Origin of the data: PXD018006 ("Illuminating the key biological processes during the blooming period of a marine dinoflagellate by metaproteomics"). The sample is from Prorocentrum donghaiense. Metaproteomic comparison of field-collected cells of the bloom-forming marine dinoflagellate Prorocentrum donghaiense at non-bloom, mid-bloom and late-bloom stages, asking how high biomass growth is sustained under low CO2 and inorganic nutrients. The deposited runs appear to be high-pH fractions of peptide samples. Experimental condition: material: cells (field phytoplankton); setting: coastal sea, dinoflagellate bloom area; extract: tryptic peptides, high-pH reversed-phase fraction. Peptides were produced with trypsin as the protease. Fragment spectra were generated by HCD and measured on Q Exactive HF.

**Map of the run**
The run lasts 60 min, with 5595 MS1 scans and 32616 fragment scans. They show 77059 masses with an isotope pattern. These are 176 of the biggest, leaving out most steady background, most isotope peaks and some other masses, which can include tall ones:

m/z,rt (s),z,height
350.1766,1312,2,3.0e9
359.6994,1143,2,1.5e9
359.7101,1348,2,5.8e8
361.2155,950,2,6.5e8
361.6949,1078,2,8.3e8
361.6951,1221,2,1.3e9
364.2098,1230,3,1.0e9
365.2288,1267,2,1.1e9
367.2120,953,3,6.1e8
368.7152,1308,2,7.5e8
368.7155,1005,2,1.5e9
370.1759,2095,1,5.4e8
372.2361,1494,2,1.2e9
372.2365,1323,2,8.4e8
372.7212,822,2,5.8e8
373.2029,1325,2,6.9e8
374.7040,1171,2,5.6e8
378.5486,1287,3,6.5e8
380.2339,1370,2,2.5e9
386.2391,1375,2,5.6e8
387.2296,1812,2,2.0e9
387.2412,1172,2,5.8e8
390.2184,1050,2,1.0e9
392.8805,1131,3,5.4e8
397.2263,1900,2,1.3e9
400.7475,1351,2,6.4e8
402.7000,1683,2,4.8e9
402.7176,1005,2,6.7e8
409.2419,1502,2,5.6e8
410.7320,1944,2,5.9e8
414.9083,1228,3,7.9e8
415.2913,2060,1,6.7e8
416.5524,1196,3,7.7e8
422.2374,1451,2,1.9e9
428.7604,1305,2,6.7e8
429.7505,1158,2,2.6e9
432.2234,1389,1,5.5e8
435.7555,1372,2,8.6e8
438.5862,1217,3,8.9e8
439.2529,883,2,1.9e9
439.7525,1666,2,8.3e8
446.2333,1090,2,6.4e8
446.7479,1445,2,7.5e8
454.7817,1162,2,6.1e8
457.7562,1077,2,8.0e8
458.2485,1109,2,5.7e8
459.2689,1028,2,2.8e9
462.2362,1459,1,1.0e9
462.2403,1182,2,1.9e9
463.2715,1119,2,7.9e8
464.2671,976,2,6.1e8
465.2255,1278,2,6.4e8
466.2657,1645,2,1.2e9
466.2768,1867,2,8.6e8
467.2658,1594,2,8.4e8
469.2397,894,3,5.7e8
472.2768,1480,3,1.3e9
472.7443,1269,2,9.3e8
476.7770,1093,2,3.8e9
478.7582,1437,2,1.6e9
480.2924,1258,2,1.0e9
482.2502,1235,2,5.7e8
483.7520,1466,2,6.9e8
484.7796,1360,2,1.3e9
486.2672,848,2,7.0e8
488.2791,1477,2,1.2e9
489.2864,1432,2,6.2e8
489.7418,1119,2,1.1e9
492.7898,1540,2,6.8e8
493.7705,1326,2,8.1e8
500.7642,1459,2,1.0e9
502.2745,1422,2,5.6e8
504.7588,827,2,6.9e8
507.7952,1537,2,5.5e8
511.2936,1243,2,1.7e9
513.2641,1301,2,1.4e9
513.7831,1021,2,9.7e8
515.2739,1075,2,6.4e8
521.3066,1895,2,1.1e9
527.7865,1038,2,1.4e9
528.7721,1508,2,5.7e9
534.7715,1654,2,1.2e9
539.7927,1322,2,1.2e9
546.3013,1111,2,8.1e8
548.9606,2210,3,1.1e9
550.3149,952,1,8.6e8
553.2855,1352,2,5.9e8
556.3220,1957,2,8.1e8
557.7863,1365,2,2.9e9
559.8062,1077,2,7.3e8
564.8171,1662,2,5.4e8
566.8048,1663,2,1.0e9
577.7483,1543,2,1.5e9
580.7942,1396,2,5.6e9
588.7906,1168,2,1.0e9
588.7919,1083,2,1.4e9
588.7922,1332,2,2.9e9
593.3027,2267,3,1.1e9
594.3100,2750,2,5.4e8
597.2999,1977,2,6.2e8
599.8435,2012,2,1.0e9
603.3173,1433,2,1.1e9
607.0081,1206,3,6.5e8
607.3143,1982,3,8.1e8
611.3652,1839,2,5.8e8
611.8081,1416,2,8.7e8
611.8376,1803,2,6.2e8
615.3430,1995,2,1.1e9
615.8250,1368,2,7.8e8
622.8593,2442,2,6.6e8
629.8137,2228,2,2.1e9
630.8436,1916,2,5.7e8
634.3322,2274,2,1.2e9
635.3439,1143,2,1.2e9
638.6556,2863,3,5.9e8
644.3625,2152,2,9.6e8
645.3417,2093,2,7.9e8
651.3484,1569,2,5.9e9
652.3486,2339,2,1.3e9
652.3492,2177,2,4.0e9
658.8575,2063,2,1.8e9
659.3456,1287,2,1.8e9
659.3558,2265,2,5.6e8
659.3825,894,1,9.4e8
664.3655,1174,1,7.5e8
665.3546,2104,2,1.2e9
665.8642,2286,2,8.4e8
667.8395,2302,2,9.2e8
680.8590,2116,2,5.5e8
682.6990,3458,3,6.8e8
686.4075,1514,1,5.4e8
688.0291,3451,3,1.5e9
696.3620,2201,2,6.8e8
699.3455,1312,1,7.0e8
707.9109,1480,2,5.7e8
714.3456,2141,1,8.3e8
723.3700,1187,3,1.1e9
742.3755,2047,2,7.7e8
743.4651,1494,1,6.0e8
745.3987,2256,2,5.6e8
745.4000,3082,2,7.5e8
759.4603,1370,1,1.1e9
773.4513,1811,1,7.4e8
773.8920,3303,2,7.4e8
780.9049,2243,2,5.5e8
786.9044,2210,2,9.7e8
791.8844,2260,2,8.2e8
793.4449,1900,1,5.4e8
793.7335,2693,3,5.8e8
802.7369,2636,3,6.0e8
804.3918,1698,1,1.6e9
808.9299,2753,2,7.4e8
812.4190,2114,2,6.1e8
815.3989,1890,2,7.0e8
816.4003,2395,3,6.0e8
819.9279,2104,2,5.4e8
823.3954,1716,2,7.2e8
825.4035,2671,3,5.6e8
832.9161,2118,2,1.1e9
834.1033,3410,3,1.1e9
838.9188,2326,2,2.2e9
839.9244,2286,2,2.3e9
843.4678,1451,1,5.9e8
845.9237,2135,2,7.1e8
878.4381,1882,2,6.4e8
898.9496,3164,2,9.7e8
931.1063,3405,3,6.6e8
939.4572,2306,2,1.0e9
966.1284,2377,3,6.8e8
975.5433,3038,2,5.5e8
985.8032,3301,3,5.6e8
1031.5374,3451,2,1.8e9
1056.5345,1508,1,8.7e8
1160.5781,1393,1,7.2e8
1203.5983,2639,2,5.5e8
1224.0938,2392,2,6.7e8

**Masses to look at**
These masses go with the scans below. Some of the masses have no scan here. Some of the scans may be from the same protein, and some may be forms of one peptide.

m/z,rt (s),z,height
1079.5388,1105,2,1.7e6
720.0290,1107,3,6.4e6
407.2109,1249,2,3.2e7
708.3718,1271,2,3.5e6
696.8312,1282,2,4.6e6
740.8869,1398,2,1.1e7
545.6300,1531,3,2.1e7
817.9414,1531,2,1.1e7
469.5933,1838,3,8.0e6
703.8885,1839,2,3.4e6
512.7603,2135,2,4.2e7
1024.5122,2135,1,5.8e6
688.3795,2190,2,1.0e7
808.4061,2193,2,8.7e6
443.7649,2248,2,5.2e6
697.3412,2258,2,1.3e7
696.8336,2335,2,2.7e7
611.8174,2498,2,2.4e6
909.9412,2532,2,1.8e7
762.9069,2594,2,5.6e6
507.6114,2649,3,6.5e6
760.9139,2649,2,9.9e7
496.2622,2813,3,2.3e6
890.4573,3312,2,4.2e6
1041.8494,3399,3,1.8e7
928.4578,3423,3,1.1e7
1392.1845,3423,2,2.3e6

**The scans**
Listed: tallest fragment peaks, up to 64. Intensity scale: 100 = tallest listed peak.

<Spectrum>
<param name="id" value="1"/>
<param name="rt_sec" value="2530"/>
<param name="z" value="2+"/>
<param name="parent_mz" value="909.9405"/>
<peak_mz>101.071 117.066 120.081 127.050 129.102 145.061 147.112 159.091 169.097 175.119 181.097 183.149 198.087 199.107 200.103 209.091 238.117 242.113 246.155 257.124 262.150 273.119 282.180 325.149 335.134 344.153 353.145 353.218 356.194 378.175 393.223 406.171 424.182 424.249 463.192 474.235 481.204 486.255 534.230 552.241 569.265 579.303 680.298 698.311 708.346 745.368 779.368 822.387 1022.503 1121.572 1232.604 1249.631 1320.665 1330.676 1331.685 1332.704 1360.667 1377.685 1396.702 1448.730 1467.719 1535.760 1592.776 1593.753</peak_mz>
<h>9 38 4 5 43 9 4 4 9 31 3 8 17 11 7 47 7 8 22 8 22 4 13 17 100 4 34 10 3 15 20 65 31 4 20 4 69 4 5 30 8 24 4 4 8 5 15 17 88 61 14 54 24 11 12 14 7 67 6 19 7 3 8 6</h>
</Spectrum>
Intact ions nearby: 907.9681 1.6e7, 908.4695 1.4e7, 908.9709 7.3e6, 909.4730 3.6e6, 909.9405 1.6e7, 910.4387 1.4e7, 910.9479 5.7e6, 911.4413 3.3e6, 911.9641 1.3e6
Assignments: no assignments
Call: unidentified

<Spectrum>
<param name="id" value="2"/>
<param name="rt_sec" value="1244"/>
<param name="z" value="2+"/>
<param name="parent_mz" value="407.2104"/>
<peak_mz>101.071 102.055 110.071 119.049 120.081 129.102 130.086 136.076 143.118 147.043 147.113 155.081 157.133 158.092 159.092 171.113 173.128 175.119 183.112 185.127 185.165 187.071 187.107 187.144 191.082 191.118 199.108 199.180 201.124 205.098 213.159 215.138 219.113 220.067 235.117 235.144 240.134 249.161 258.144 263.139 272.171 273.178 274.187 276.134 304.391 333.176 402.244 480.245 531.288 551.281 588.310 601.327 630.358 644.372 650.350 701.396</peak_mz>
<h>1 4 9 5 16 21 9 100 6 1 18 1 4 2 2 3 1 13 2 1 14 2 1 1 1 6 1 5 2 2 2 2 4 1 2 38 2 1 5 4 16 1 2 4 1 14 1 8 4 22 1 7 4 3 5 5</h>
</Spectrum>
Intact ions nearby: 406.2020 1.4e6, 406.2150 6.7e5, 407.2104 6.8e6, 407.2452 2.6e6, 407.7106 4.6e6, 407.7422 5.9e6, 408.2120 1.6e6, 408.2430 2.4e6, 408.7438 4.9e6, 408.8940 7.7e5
Assignments: 102.055 is imm(E) | 120.081 is imm(F) | 129.102 is y1-18 | 130.086 is y1-17 | 136.076 is imm(Y) | 143.118 is int VA-28 | 147.113 is y1 | 171.113 is int VA | 187.071 is int GE | 191.118 is int AF-28 | 205.098 is int FG | 219.113 is int AF | 235.144 is a2 | 258.144 is y2-18 | 263.139 is b2 | 276.134 is int AFG | 333.176 is y3 | 480.245 is y4 | 551.281 is y5 | 650.350 is y6
Call: YVAFGEK, probability 0.85
From: Uncharacterized protein (PCOR1329_LOCUS79069, A0ABN9XVI2, Prorocentrum cordatum)

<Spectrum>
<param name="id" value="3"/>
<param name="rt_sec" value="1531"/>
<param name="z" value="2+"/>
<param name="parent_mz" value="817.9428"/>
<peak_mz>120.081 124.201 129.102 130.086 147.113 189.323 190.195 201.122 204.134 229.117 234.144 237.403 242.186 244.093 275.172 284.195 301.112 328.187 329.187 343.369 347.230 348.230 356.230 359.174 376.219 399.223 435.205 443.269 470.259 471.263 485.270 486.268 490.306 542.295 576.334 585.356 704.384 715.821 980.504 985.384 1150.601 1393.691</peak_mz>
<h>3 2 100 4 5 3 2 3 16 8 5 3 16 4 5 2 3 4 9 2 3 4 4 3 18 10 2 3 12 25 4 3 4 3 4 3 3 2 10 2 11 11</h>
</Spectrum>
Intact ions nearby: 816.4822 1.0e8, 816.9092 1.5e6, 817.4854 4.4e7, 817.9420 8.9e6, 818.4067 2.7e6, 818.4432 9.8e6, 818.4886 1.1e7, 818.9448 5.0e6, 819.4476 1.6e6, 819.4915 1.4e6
Assignments: 120.081 is imm(F) | 129.102 is y1-18 | 130.086 is y1-17 | 147.113 is y1 | 204.134 is y2 | 242.186 is b2 | 275.172 is y3 | 301.112 is int NEG | 356.230 is b3 | 376.219 is y4 | 485.270 is b4 | 542.295 is b5 | 576.334 is y6 | 704.384 is y7 | 980.504 is y9 | 1150.601 is y11 | 1393.691 is y13
Call: LKNEGIEFQTVTAGK, probability 0.99
From: Peptidase S49 domain-containing protein (PCOR1329_LOCUS81109, A0ABN9Y263, Prorocentrum cordatum)

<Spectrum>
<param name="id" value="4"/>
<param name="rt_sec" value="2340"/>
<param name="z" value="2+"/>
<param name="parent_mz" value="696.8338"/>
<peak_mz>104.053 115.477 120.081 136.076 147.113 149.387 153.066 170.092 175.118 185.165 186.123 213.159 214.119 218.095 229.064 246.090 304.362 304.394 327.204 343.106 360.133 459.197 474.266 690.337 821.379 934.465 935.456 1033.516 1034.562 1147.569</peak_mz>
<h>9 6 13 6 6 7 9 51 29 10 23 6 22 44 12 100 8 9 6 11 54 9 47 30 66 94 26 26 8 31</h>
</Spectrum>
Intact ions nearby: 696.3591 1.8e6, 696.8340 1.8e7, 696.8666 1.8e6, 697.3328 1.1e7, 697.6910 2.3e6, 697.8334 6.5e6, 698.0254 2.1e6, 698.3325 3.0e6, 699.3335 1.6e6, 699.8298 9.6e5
Assignments: 104.053 is imm(M) | 175.118 is y1 | 185.165 is int VL-28 | 186.123 is int NV-28 | 213.159 is int VL | 214.119 is int NV | 218.095 is a2 | 229.064 is b2-17 | 246.090 is b2 | 343.106 is b3-17 | 360.133 is b3 | 459.197 is b4 | 474.266 is y4 | 690.337 is y6 | 821.379 is y7 | 934.465 is y8 | 1033.516 is y9 | 1147.569 is y10
Call: NMNVLMTDLGER, probability 0.99
From: SecA family profile domain-containing protein (PCOR1329_LOCUS61387, A0ABN9VXD9, Prorocentrum cordatum)

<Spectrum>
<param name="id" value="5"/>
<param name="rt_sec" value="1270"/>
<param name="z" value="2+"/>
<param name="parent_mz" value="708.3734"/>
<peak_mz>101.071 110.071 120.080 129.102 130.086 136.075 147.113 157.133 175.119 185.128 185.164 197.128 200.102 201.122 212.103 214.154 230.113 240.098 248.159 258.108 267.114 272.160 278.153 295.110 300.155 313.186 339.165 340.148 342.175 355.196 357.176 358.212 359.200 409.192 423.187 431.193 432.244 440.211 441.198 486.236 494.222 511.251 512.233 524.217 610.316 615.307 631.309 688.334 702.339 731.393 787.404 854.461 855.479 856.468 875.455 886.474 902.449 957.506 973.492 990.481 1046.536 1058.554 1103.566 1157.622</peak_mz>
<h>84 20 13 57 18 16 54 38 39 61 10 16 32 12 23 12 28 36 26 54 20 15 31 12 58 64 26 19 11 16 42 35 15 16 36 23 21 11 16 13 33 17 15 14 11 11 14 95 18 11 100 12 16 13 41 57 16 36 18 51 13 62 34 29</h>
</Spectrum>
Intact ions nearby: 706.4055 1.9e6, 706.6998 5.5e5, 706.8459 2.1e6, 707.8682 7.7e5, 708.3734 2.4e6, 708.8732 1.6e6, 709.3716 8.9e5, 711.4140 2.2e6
Assignments: 101.071 is a1 | 175.119 is y1 | 201.122 is int VT | 212.103 is int NP | 230.113 is a2 | 240.098 is b2-18 | 258.108 is b2 | 272.160 is int VTA | 339.165 is b3-18 | 340.148 is b3-17 | 342.175 is y3-17 | 357.176 is b3 | 359.200 is y3 | 440.211 is b4-18 | 441.198 is b4-17 | 511.251 is b5-18 | 512.233 is b5-17 | 610.316 is b6-18 | 631.309 is y6 | 688.334 is y7 | 787.404 is y8 | 886.474 is y9 | 957.506 is y10 | 1058.554 is y11 | 1157.622 is y12
Call: QEVTAVVGSANPSR selected as M+1, probability 0.99
From: Peptidase S49 domain-containing protein (PCOR1329_LOCUS81109, A0ABN9Y263, Prorocentrum cordatum)

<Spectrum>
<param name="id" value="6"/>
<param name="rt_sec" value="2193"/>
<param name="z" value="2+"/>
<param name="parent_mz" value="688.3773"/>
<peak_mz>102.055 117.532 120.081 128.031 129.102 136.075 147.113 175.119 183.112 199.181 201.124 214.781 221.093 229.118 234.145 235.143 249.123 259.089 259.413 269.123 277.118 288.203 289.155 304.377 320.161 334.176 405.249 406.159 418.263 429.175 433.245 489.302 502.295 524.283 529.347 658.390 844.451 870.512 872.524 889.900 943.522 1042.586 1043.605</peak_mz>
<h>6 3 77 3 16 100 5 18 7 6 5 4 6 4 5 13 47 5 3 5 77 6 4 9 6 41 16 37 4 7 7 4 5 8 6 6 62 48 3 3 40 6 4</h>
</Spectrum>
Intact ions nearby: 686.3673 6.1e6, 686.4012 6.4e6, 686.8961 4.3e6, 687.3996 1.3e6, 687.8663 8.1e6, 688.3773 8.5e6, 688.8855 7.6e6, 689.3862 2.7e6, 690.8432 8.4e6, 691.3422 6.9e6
Assignments: 102.055 is imm(E) | 136.075 is imm(Y) | 175.119 is y1 | 288.203 is y2 | 320.161 is int GYV | 334.176 is b3 | 405.249 is a4 | 433.245 is b4 | 529.347 is y5 | 658.390 is y6 | 844.451 is y8 | 943.522 is y9 | 1042.586 is y10
Call: LGYVVGEEGAILR, probability 0.80
From: K Homology domain-containing protein (PCOR1329_LOCUS53455, A0ABN9V0U2, Prorocentrum cordatum), if the peptide is right

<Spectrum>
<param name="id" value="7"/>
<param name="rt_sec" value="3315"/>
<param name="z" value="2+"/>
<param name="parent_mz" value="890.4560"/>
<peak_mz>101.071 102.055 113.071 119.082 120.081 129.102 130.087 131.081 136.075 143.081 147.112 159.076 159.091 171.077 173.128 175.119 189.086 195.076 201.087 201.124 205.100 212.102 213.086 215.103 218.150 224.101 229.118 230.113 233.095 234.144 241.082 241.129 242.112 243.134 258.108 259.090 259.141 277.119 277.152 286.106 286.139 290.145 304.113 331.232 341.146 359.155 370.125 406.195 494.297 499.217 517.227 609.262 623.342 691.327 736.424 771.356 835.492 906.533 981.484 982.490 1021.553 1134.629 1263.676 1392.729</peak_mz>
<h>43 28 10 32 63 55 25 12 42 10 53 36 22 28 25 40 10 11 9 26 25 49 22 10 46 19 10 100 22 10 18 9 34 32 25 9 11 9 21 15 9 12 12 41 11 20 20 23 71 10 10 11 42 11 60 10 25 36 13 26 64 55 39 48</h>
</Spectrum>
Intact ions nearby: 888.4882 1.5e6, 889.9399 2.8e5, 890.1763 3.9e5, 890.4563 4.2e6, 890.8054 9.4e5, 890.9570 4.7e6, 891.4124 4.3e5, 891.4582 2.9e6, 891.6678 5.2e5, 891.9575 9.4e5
Assignments: 101.071 is imm(Q) | 102.055 is imm(E) | 129.102 is y1-18 | 130.087 is y1-17 | 131.081 is a2 | 136.075 is imm(Y) | 147.112 is y1 | 159.076 is b2 | 171.077 is int ST-18 | 189.086 is int ST | 201.124 is y2-17 | 212.102 is int TQ-18 | 218.150 is y2 | 229.118 is int LD | 230.113 is int TQ | 241.082 is int EE-18 | 242.112 is b3-18 | 243.134 is int EL | 258.108 is int QE | 259.090 is int EE | 286.139 is int DAV | 331.232 is y3 | 341.146 is int TQE-18 | 359.155 is int TQE | 406.195 is int LEY | 494.297 is y4 | 499.217 is b5-18 | 517.227 is b5 | 623.342 is y5 | 736.424 is y6 | 835.492 is y7 | 906.533 is y8 | 1021.553 is y9 | 1134.629 is y10 | 1263.676 is y11 | 1392.729 is y12
Call: ASTQEELDAVLEYLAK, probability 0.99
From: Uncharacterized protein (PCOR1329_LOCUS66843, A0ABN9WIL6, Prorocentrum cordatum)

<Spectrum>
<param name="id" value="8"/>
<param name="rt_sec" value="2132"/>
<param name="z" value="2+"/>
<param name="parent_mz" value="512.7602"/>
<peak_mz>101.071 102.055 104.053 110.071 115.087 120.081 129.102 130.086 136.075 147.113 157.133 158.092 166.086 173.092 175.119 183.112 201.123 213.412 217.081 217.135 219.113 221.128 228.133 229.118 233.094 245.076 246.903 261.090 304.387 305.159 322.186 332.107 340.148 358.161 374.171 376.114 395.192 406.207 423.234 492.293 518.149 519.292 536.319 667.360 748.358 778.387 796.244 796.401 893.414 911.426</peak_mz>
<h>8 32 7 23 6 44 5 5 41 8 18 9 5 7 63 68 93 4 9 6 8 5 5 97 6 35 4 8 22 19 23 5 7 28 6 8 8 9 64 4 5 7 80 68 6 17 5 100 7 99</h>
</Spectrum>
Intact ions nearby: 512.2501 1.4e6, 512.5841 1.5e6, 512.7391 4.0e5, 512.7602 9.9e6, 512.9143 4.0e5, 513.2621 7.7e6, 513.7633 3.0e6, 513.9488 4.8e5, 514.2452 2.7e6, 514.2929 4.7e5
Assignments: 102.055 is imm(E) | 104.053 is imm(M) | 120.081 is imm(F) | 158.092 is y1-17 | 175.119 is y1 | 201.123 is a2 | 217.081 is int DE-28 | 229.118 is b2 | 233.094 is int EM-28 | 245.076 is int DE | 261.090 is int EM | 305.159 is y2-17 | 322.186 is y2 | 340.148 is b3-18 | 358.161 is b3 | 374.171 is int EML | 376.114 is int DEM | 406.207 is y3-17 | 423.234 is y3 | 519.292 is y4-17 | 536.319 is y4 | 667.360 is y5 | 778.387 is y6-18 | 796.401 is y6 | 893.414 is y7-18 | 911.426 is y7
Call: LDEMLTFR, probability 0.99
From: EF-hand domain-containing protein (PCOR1329_LOCUS7427, A0ABN9Q086, Prorocentrum cordatum)

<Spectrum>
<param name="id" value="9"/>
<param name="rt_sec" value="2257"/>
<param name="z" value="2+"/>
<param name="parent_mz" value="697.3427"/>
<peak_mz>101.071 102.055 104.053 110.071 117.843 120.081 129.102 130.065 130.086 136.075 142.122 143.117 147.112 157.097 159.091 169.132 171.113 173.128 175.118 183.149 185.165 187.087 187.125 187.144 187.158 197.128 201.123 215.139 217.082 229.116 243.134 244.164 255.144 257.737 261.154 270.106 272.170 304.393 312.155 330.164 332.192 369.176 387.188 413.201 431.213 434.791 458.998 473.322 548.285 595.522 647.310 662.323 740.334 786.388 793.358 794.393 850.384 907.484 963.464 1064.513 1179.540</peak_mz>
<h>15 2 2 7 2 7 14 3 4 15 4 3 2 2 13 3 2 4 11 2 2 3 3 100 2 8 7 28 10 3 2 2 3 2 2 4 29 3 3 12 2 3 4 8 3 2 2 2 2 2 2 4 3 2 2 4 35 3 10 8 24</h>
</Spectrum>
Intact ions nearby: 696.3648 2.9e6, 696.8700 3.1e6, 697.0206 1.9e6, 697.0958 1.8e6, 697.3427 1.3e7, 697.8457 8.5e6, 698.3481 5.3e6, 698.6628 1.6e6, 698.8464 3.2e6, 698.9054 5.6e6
Assignments: 102.055 is imm(E) | 104.053 is imm(M) | 120.081 is imm(F) | 143.117 is int LG-28 | 171.113 is int LG | 175.118 is y1 | 187.144 is a2 | 197.128 is b2-18 | 201.123 is int ID-28 | 215.139 is b2 | 217.082 is int DT | 229.116 is int ID | 255.144 is y2-17 | 272.170 is y2 | 312.155 is b3-18 | 330.164 is b3 | 387.188 is int DTLG | 413.201 is b4-18 | 431.213 is b4 | 548.285 is y4 | 662.323 is y5 | 793.358 is y6 | 850.384 is y7 | 963.464 is y8 | 1064.513 is y9 | 1179.540 is y10
Call: TIDTLGMNFEPR, probability 0.99
From: Uncharacterized protein (PCOR1329_LOCUS2892, A0ABN9PH11, Prorocentrum cordatum)

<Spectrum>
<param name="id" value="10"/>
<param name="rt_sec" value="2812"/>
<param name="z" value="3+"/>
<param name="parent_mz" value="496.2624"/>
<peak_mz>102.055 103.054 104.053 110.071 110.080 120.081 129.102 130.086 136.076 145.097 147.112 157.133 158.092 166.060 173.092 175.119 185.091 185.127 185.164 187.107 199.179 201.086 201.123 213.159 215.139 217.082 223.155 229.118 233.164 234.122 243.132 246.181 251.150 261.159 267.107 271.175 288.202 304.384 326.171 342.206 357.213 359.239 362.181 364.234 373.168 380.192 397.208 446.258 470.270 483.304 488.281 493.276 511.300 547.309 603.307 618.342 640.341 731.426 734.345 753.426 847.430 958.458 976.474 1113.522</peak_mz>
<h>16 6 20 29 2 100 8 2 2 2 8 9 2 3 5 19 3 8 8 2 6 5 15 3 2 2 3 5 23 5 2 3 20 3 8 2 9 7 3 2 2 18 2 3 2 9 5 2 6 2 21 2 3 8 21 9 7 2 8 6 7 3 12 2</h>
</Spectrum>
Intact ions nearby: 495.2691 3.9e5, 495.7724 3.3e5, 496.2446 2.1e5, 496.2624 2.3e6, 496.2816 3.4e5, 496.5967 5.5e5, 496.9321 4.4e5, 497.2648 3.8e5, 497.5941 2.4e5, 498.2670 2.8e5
Assignments: 102.055 is imm(E) | 104.053 is imm(M) | 110.071 is imm(H) | 120.081 is imm(F) | 157.133 is int AI-28 | 158.092 is y1-17 | 173.092 is int EA-28 | 175.119 is y1 | 185.127 is int AI | 201.086 is int EA | 215.139 is int EL-28 | 223.155 is int LH-28 | 233.164 is a2 | 243.132 is int EL | 251.150 is int LH | 261.159 is b2 | 267.107 is int HE | 271.175 is y2-17 | 288.202 is y2 | 359.239 is y3 | 362.181 is int LHE-18 | 364.234 is int LLH | 380.192 is int LHE | 470.270 is y4-18 | 483.304 is a4 | 488.281 is y4 | 493.276 is int LLHE | 511.300 is b4 | 603.307 is y5 | 640.341 is b5 | 734.345 is y6 | 753.426 is b6 | 847.430 is y7 | 958.458 is y8-18 | 976.474 is y8 | 1113.522 is y9
Call: FLLHELMDEAIR, probability 0.99
From: EF-hand domain-containing protein (PCOR1329_LOCUS7427, A0ABN9Q086, Prorocentrum cordatum)

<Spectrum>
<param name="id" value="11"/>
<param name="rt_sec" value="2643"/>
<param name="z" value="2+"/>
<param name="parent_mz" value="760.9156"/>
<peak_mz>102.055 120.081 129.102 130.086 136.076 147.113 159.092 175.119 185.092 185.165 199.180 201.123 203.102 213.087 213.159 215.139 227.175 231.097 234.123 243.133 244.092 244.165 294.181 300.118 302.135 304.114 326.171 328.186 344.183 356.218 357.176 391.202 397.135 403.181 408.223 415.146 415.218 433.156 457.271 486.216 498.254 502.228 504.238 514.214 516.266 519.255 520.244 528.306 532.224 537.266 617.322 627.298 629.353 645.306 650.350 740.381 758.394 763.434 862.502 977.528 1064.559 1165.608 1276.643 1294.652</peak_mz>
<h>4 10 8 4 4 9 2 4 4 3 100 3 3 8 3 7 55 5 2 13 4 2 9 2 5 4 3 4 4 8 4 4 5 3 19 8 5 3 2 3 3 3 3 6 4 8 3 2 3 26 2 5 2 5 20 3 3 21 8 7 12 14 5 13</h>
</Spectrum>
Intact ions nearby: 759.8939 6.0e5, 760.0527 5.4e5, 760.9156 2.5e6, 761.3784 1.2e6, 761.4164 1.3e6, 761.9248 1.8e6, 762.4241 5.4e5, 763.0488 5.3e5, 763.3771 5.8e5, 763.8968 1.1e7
Assignments: 102.055 is imm(E) | 120.081 is imm(F) | 129.102 is y1-18 | 130.086 is y1-17 | 147.113 is y1 | 185.165 is int VL-28 | 199.180 is a2 | 203.102 is int ET-28 | 213.087 is int ET-18 | 213.159 is int VL | 215.139 is int LE-28 | 227.175 is b2 | 231.097 is int ET | 243.133 is int LE | 244.092 is int EN | 294.181 is y2 | 302.135 is int SDV | 304.114 is int TSD | 326.171 is int LET-18 | 328.186 is int DVL | 344.183 is int LET | 356.218 is b3 | 357.176 is int IEN | 403.181 is int TSDV | 408.223 is y3 | 415.218 is int SDVL | 433.156 is int ETSD | 519.255 is y4-18 | 520.244 is y4-17 | 537.266 is y4 | 650.350 is y5 | 740.381 is b7-18 | 758.394 is b7 | 763.434 is y6 | 862.502 is y7 | 977.528 is y8 | 1064.559 is y9 | 1165.608 is y10 | 1276.643 is y11-18 | 1294.652 is y11
Call: LLETSDVLIENFK, probability 0.99
From: CoA transferase (PCOR1329_LOCUS71042, A0ABN9WVT7, Prorocentrum cordatum)

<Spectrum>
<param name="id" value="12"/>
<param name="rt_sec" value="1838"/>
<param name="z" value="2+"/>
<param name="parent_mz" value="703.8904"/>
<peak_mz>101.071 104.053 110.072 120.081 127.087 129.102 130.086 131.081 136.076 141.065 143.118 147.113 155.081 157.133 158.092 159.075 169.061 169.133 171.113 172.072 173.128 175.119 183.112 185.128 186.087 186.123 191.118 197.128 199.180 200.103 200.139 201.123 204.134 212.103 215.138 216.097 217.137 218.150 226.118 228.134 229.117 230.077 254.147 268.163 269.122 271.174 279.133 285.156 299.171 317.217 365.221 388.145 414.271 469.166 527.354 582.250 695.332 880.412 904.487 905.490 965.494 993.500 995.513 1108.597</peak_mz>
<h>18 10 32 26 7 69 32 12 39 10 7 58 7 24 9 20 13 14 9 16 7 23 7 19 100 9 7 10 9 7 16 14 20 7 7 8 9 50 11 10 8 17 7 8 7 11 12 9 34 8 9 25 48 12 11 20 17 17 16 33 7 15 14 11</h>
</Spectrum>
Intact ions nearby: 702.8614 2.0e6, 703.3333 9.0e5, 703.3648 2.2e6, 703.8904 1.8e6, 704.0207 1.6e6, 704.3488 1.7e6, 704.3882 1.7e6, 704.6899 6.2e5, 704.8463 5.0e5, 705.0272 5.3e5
Assignments: 110.072 is imm(H) | 129.102 is y1-18 | 130.086 is y1-17 | 143.118 is int VA-28 | 147.113 is y1 | 158.092 is a2 | 169.061 is b2-17 | 169.133 is int PV-28 | 171.113 is int VA | 186.087 is b2 | 197.128 is int PV | 200.139 is y2-18 | 201.123 is y2-17 | 218.150 is y2 | 228.134 is int NI | 229.117 is int LD | 268.163 is int PVA | 271.174 is a3 | 299.171 is b3 | 317.217 is y3 | 414.271 is y4 | 469.166 is int DTHD | 527.354 is y5 | 880.412 is b8 | 993.500 is b9 | 995.513 is y9 | 1108.597 is y10
Call: ANILDTHDIPVAK, probability 0.90
From: C2 Aida-type domain-containing protein (PCOR1329_LOCUS33017, A0ABN9SVM7, Prorocentrum cordatum)

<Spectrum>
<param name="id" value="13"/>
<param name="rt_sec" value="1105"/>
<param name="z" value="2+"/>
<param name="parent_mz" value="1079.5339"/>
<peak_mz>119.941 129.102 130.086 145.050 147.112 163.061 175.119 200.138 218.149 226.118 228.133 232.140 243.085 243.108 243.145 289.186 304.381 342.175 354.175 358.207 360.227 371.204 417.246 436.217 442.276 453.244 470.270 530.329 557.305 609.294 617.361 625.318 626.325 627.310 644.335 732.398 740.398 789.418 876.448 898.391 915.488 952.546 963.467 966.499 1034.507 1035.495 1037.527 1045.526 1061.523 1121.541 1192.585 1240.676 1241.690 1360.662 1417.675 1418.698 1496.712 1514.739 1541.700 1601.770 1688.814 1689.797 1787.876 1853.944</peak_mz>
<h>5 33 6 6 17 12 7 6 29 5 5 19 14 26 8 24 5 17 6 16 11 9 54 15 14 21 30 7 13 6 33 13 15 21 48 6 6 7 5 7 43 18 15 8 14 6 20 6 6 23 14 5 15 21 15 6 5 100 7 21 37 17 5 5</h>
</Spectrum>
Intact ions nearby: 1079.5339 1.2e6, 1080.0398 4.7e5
Assignments: 129.102 is y1-18 | 130.086 is y1-17 | 147.112 is y1 | 200.138 is y2-18 | 218.149 is y2 | 226.118 is b2-17 | 228.133 is int QV | 243.108 is int NQ | 243.145 is b2 | 289.186 is y3 | 342.175 is int NQV | 354.175 is b3-17 | 360.227 is y4 | 371.204 is b3 | 417.246 is y5 | 442.276 is a4 | 453.244 is b4-17 | 470.270 is b4 | 530.329 is y6 | 557.305 is b5 | 617.361 is y7 | 626.325 is b6-18 | 627.310 is b6-17 | 644.335 is b6 | 732.398 is y8 | 789.418 is y9 | 876.448 is y10 | 963.467 is y11 | 966.499 is b10 | 1034.507 is y12 | 1037.527 is b11 | 1121.541 is y13 | 1192.585 is y14 | 1360.662 is y16 | 1417.675 is y17 | 1496.712 is y18-18 | 1514.739 is y18 | 1541.700 is b17 | 1601.770 is y19 | 1688.814 is y20 | 1787.876 is y21
Call: KNQVSSPGPAASASSGDSIGAAAK, probability 0.75

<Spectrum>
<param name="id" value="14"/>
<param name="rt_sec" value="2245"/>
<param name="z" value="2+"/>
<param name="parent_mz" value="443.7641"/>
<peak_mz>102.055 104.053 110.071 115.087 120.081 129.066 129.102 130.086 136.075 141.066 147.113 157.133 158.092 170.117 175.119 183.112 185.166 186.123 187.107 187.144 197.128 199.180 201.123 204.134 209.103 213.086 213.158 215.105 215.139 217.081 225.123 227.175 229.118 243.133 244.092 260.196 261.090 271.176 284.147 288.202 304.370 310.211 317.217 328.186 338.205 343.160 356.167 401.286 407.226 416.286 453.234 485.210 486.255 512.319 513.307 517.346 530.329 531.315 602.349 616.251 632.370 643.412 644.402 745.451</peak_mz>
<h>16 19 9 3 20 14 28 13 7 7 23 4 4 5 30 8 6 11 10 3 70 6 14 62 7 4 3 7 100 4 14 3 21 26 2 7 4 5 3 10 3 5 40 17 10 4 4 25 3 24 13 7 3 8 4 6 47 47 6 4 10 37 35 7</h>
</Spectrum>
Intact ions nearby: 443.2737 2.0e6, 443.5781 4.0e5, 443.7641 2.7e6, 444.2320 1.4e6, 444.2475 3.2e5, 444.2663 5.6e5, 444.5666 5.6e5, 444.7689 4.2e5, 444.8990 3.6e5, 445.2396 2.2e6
Assignments: 102.055 is a1 | 129.102 is y1-18 | 130.086 is y1-17 | 147.113 is y1 | 185.166 is int VL-28 | 186.123 is y2-18 | 187.107 is y2-17 | 199.180 is int LL-28 | 201.123 is int LD-28 | 204.134 is y2 | 213.158 is int VL | 215.139 is a2 | 225.123 is b2-18 | 227.175 is int LL | 229.118 is int LD | 243.133 is b2 | 317.217 is y3 | 328.186 is int LDV | 338.205 is b3-18 | 416.286 is y4 | 453.234 is b4-18 | 513.307 is y5-18 | 531.315 is y5 | 644.402 is y6
Call: ELLDVLGK, probability 0.99
From: PCI domain-containing protein (PCOR1329_LOCUS26558, A0ABN9S512, Prorocentrum cordatum)

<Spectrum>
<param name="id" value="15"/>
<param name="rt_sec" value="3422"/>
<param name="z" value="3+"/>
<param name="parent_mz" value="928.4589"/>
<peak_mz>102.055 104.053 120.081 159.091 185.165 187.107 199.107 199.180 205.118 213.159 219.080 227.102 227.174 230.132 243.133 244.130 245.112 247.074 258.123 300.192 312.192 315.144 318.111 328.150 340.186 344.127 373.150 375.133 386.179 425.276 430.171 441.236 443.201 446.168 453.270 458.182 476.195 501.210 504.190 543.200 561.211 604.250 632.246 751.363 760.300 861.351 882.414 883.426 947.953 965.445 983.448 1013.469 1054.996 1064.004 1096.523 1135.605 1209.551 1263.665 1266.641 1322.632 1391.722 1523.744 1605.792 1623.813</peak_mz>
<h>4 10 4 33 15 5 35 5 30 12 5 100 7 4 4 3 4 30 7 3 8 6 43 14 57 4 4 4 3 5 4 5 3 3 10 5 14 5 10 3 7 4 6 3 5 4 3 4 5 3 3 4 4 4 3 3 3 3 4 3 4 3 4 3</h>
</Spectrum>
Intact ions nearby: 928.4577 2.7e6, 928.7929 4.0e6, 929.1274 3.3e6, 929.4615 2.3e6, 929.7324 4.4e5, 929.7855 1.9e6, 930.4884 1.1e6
Assignments: 102.055 is imm(E) | 104.053 is imm(M) | 159.091 is imm(W) | 187.107 is y2-18 | 205.118 is y2 | 219.080 is a2 | 247.074 is b2 | 300.192 is y3-18 | 315.144 is int AWG | 318.111 is b3 | 328.150 is int TPE | 340.186 is int PEL | 373.150 is int DAW | 386.179 is int AWGA | 430.171 is int DAWG | 441.236 is int TPEL | 443.201 is int WGAQ | 453.270 is int PELL | 476.195 is a4 | 504.190 is b4 | 543.200 is b5-18 | 561.211 is b5 | 604.250 is a6 | 632.246 is b6 | 760.300 is b7 | 861.351 is b8 | 883.426 is b16^2+ | 947.953 is b17^2+ | 1013.469 is b18^2+ | 1054.996 is b19-18^2+ | 1064.004 is b19^2+ | 1523.744 is b14
Call: MDAWGAQTGLLLEHLEEMTPELLVS, probability 0.99
From: PCI domain-containing protein (PCOR1329_LOCUS26558, A0ABN9S512, Prorocentrum cordatum)

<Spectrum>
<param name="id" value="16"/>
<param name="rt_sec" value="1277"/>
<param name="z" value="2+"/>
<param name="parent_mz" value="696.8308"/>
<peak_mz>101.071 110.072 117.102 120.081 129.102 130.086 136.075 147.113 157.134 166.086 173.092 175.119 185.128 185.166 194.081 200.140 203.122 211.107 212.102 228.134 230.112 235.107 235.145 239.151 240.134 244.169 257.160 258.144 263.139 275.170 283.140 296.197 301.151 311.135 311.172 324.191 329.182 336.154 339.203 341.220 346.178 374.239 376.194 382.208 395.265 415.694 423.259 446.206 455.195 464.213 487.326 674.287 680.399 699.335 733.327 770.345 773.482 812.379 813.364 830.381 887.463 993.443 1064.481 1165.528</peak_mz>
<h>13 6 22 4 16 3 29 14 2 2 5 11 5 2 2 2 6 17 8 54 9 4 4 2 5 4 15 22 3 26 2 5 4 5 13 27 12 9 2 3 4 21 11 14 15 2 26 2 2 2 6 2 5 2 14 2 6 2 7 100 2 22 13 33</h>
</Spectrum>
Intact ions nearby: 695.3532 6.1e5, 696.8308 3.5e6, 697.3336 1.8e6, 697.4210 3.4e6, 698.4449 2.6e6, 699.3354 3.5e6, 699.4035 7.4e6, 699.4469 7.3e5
Assignments: 101.071 is imm(Q) | 136.075 is imm(Y) | 173.092 is int TA | 175.119 is y1 | 200.140 is a2 | 211.107 is b2-17 | 212.102 is int QT-18 | 228.134 is b2 | 230.112 is int QT | 235.107 is int AY | 283.140 is int QTA-18 | 301.151 is int QTA | 311.172 is b3-18 | 329.182 is b3 | 336.154 is int TAY | 376.194 is y4 | 382.208 is b4-18 | 415.694 is y8^2+ | 455.195 is int PPME | 464.213 is int QTAY | 733.327 is y7 | 830.381 is y8 | 993.443 is y9 | 1064.481 is y10 | 1165.528 is y11
Call: VQTAYPPMEGSGR, probability 0.99
From: DNA/RNA-binding protein Alba-like domain-containing protein (PCOR1329_LOCUS30049, A0ABN9SJA2, Prorocentrum cordatum)

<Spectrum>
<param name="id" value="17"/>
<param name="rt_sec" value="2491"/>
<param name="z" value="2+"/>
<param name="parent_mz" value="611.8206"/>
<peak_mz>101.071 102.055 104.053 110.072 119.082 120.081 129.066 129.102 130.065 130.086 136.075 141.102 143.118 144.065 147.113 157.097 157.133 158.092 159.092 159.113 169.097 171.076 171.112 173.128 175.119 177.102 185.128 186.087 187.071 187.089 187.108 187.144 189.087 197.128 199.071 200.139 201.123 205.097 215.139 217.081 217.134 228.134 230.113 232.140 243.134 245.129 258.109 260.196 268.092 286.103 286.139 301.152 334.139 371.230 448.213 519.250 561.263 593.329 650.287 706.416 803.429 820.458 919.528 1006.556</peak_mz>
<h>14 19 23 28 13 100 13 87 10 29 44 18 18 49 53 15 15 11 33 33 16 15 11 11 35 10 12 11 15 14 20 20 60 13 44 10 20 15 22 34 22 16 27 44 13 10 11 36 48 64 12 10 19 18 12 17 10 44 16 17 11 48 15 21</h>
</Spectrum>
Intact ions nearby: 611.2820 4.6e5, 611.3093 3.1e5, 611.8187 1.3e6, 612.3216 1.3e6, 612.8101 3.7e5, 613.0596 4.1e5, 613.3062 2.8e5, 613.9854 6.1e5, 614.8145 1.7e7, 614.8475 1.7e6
Assignments: 102.055 is imm(E) | 120.081 is imm(F) | 129.102 is y1-18 | 130.086 is y1-17 | 147.113 is y1 | 189.087 is a2 | 199.071 is b2-18 | 217.081 is b2 | 260.196 is y2 | 286.103 is b3-18 | 301.152 is int SVN | 334.139 is int GFE | 371.230 is y3-18 | 593.329 is y5 | 706.416 is y6 | 803.429 is y7-17 | 820.458 is y7 | 919.528 is y8 | 1006.556 is y9
Call: DTSVNLGFEIK, probability 0.99
From: Uncharacterized protein (PCOR1329_LOCUS66843, A0ABN9WIL6, Prorocentrum cordatum)

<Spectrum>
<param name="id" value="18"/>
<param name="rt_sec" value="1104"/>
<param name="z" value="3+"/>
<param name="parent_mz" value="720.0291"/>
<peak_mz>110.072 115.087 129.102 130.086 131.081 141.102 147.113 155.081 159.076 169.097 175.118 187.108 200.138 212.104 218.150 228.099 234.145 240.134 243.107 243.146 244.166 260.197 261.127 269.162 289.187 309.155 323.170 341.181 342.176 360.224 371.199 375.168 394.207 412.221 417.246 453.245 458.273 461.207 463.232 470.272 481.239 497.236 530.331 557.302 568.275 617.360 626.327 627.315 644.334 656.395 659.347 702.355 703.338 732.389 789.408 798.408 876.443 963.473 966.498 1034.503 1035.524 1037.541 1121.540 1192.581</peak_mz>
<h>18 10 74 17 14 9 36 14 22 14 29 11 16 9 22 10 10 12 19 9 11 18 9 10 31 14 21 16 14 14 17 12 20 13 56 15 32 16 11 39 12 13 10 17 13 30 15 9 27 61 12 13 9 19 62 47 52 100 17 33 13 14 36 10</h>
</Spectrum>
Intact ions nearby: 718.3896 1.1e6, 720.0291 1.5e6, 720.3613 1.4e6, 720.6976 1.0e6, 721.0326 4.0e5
Assignments: 129.102 is y1-18 | 130.086 is y1-17 | 131.081 is int AS-28 | 141.102 is int PA-28 | 147.113 is y1 | 155.081 is int PG | 159.076 is int AS | 169.097 is int PA | 187.108 is int VS | 200.138 is y2-18 | 218.150 is y2 | 240.134 is int PAA | 243.107 is int NQ | 243.146 is b2 | 289.187 is y3 | 323.170 is int PGPA | 342.176 is int NQV | 360.224 is y4 | 371.199 is b3 | 394.207 is int PGPAA | 417.246 is y5 | 453.245 is b4-17 | 470.272 is b4 | 481.239 is int PGPAAS | 530.331 is y6 | 557.302 is b5 | 617.360 is y7 | 626.327 is b6-18 | 627.315 is b6-17 | 644.334 is b6 | 732.389 is y8 | 789.408 is y9 | 798.408 is b8 | 876.443 is y10 | 963.473 is y11 | 966.498 is b10 | 1034.503 is y12 | 1037.541 is b11 | 1121.540 is y13 | 1192.581 is y14
Call: KNQVSSPGPAASASSGDSIGAAAK, probability 0.75

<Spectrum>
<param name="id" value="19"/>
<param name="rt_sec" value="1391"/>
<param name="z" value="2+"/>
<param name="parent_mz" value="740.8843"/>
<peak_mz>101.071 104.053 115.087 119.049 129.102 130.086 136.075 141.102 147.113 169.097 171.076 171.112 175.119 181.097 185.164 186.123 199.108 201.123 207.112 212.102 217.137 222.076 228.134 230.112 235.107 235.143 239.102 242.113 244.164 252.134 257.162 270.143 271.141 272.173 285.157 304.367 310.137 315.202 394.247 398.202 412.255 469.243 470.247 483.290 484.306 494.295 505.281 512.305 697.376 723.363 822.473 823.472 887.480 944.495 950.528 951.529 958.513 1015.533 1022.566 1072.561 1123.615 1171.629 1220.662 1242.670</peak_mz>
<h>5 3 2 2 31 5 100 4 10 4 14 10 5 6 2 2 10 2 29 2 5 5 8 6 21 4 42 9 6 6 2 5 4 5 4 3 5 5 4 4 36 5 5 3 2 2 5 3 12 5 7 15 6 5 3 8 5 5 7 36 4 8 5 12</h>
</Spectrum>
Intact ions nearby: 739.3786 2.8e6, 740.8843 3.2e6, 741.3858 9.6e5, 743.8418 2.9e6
Assignments: 136.075 is imm(Y) | 228.134 is int AGV | 239.102 is y2 | 310.137 is y3 | 944.495 is b10 | 1015.533 is b11 | 1072.561 is b12 | 1171.629 is b13 | 1242.670 is b14
Call: KVLSETTGGAAGVAYG, probability 0.80
From: Uncharacterized protein (PCOR1329_LOCUS66843, A0ABN9WIL6, Prorocentrum cordatum), if the peptide is right

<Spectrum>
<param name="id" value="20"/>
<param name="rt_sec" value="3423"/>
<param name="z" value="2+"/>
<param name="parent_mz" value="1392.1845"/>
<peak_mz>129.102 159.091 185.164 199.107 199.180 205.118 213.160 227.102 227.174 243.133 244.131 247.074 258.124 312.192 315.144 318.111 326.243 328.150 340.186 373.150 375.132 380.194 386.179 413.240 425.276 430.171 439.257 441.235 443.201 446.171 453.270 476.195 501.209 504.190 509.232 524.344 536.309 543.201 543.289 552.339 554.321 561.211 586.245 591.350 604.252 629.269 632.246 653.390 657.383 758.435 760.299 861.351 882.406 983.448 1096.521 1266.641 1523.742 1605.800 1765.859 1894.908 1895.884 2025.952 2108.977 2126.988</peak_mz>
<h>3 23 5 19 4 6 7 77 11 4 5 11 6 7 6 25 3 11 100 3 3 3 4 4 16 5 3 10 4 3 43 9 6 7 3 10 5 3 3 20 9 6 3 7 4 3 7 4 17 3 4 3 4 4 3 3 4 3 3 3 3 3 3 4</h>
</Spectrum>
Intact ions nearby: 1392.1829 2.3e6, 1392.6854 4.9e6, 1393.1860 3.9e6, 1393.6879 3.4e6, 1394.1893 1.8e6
The same neutral mass as scan 15, in a different charge state and at about the same time. The peaks in common include that scan's b3, b4, b5, b6, b7, b8, b14 and y2.
Assignments: 159.091 is imm(W) | 205.118 is y2 | 247.074 is b2 | 315.144 is int AWG | 318.111 is b3 | 326.243 is int LLV | 328.150 is int TPE | 340.186 is int PEL | 373.150 is int DAW | 380.194 is int LEH | 386.179 is int AWGA | 430.171 is int DAWG | 441.235 is int TPEL | 443.201 is int WGAQ | 453.270 is int PELL | 476.195 is a4 | 504.190 is b4 | 509.232 is int EHLE | 543.201 is b5-18 | 552.339 is int PELLV | 561.211 is b5 | 604.252 is a6 | 632.246 is b6 | 657.383 is y6 | 758.435 is y7 | 760.299 is b7 | 861.351 is b8 | 1523.742 is b14 | 1765.859 is b16 | 1894.908 is b17 | 2025.952 is b18 | 2108.977 is b19-18 | 2126.988 is b19
Call: MDAWGAQTGLLLEHLEEMTPELLVS, probability 0.99
From: PCI domain-containing protein (PCOR1329_LOCUS26558, A0ABN9S512, Prorocentrum cordatum)

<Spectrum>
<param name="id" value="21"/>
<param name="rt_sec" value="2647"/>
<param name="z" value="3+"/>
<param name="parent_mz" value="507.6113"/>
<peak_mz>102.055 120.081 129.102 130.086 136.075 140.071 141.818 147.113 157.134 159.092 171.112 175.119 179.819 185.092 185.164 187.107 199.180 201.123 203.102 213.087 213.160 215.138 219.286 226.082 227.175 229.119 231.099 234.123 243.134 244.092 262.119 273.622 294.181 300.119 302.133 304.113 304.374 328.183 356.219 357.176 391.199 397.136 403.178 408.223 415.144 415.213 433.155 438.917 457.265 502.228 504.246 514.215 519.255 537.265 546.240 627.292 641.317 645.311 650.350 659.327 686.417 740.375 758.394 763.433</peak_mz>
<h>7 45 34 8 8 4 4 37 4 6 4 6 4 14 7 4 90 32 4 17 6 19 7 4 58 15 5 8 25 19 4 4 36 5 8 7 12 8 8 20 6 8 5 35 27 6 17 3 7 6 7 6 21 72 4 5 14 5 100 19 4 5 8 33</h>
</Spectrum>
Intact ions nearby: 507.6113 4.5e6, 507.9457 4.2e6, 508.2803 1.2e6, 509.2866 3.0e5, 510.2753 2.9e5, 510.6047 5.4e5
Same neutral mass as scan 11, in a different charge state and at about the same time. Recurring here: scan 11's b3, b7, y1, y2, y3, y4, y5 and y6.
Assignments: 102.055 is imm(E) | 120.081 is imm(F) | 129.102 is y1-18 | 130.086 is y1-17 | 147.113 is y1 | 185.164 is int VL-28 | 199.180 is a2 | 203.102 is int ET-28 | 213.087 is int ET-18 | 213.160 is int VL | 215.138 is int LE-28 | 226.082 is int EN-18 | 227.175 is b2 | 231.099 is int ET | 234.123 is int NF-28 | 243.134 is int LE | 244.092 is int EN | 262.119 is int NF | 294.181 is y2 | 302.133 is int SDV | 304.113 is int TSD | 356.219 is b3 | 357.176 is int IEN | 391.199 is y3-17 | 408.223 is y3 | 433.155 is int ETSD | 457.265 is b4 | 504.246 is int IENF | 519.255 is y4-18 | 537.265 is y4 | 641.317 is b6-18 | 650.350 is y5 | 659.327 is b6 | 740.375 is b7-18 | 758.394 is b7 | 763.433 is y6
Call: LLETSDVLIENFK, probability 0.99
From: CoA transferase (PCOR1329_LOCUS71042, A0ABN9WVT7, Prorocentrum cordatum)

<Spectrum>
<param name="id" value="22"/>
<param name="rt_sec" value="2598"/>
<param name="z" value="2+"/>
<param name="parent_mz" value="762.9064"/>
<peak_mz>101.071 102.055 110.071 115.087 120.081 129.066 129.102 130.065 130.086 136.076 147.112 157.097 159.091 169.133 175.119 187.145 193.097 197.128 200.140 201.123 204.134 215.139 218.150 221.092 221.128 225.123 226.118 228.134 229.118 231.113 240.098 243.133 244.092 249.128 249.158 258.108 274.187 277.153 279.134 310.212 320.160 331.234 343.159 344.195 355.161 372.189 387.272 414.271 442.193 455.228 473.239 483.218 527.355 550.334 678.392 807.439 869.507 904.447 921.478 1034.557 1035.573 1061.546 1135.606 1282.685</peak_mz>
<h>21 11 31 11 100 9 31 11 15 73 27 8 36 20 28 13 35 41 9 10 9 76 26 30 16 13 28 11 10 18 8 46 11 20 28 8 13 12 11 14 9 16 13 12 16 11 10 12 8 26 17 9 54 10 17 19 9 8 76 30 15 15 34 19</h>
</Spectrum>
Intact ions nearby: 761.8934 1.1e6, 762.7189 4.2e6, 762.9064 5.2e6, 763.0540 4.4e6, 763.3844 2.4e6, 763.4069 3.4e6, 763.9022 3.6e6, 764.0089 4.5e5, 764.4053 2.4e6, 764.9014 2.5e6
Assignments: 101.071 is imm(Q) | 102.055 is a1 | 120.081 is imm(F) | 136.076 is imm(Y) | 175.119 is y1 | 200.140 is int IN-28 | 215.139 is a2 | 225.123 is b2-18 | 228.134 is int IN | 240.098 is int EQ-18 | 243.133 is b2 | 244.092 is int NE | 249.158 is int YI-28 | 258.108 is int EQ | 274.187 is y2 | 277.153 is int YI | 372.189 is b3-18 | 387.272 is y3 | 473.239 is b4-18 | 550.334 is y4 | 678.392 is y5 | 807.439 is y6 | 904.447 is y7-17 | 921.478 is y7 | 1034.557 is y8 | 1135.606 is y9 | 1282.685 is y10
Call: ELFTINEQYIVR, probability 0.99
From: SecA family profile domain-containing protein (PCOR1329_LOCUS61387, A0ABN9VXD9, Prorocentrum cordatum)

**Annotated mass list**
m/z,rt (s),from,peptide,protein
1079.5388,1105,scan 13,KNQVSSPGPAASASSGDSIGAAAK (uncertain),-
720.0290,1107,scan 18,KNQVSSPGPAASASSGDSIGAAAK (uncertain),-
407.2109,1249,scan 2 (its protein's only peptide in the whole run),YVAFGEK,Uncharacterized protein (A0ABN9XVI2) (rests on one peptide)
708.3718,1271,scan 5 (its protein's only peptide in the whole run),QEVTAVVGSANPSR selected as M+1,Peptidase S49 domain-containing protein (A0ABN9Y263) (rests on one peptide)
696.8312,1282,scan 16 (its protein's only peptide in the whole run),VQTAYPPMEGSGR,DNA/RNA-binding protein Alba-like domain-containing protein (A0ABN9SJA2) (rests on one peptide)
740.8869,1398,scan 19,KVLSETTGGAAGVAYG (uncertain),"Uncharacterized protein (A0ABN9WIL6), if the peptide is right"
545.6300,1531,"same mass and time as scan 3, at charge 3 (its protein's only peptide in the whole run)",LKNEGIEFQTVTAGK,Peptidase S49 domain-containing protein (A0ABN9Y263) (rests on one peptide)
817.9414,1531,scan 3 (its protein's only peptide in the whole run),LKNEGIEFQTVTAGK,Peptidase S49 domain-containing protein (A0ABN9Y263) (rests on one peptide)
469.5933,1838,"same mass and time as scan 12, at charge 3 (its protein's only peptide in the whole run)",ANILDTHDIPVAK,C2 Aida-type domain-containing protein (A0ABN9SVM7) (rests on one peptide)
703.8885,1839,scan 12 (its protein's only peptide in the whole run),ANILDTHDIPVAK,C2 Aida-type domain-containing protein (A0ABN9SVM7) (rests on one peptide)
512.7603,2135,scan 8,LDEMLTFR,EF-hand domain-containing protein (A0ABN9Q086)
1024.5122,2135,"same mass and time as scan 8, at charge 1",LDEMLTFR,EF-hand domain-containing protein (A0ABN9Q086)
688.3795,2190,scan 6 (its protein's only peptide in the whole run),LGYVVGEEGAILR (uncertain),"K Homology domain-containing protein (A0ABN9V0U2), if the peptide is right (rests on one peptide)"
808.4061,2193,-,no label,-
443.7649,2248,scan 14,ELLDVLGK,PCI domain-containing protein (A0ABN9S512)
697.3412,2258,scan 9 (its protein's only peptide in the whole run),TIDTLGMNFEPR,Uncharacterized protein (A0ABN9PH11) (rests on one peptide)
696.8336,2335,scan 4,NMNVLMTDLGER,SecA family profile domain-containing protein (A0ABN9VXD9)
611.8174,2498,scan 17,DTSVNLGFEIK,Uncharacterized protein (A0ABN9WIL6)
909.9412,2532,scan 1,no label,-
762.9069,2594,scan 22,ELFTINEQYIVR,SecA family profile domain-containing protein (A0ABN9VXD9)
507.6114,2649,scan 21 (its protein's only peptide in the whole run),LLETSDVLIENFK,CoA transferase (A0ABN9WVT7) (rests on one peptide)
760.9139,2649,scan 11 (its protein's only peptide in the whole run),LLETSDVLIENFK,CoA transferase (A0ABN9WVT7) (rests on one peptide)
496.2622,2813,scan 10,FLLHELMDEAIR,EF-hand domain-containing protein (A0ABN9Q086)
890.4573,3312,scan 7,ASTQEELDAVLEYLAK,Uncharacterized protein (A0ABN9WIL6)
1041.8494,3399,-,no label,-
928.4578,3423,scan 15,MDAWGAQTGLLLEHLEEMTPELLVS,PCI domain-containing protein (A0ABN9S512)
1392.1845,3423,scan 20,MDAWGAQTGLLLEHLEEMTPELLVS,PCI domain-containing protein (A0ABN9S512)

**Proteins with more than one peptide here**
- Scans 3 and 5: 2 peptides of Peptidase S49 domain-containing protein (PCOR1329_LOCUS81109, A0ABN9Y263, Prorocentrum cordatum). These scans cover residues 219-232 and 313-327 of its 489 residues.
- Scans 4 and 22: 2 peptides of SecA family profile domain-containing protein (PCOR1329_LOCUS61387, A0ABN9VXD9, Prorocentrum cordatum). These scans cover residues 5-16 and 46-57 of its 652 residues.
- Scans 7 and 17: 2 peptides of Uncharacterized protein (PCOR1329_LOCUS66843, A0ABN9WIL6, Prorocentrum cordatum). These scans cover residues 56-66 and 619-634 of its 683 residues. Scan 19 may belong here too.
- Scans 8 and 10: 2 peptides of EF-hand domain-containing protein (PCOR1329_LOCUS7427, A0ABN9Q086, Prorocentrum cordatum). These scans cover residues 235-246 and 619-626 of its 912 residues.
- Scans 14, 15 and 20: 2 peptides of PCI domain-containing protein (PCOR1329_LOCUS26558, A0ABN9S512, Prorocentrum cordatum). These scans cover residues 51-58 and 277-301 of its 301 residues.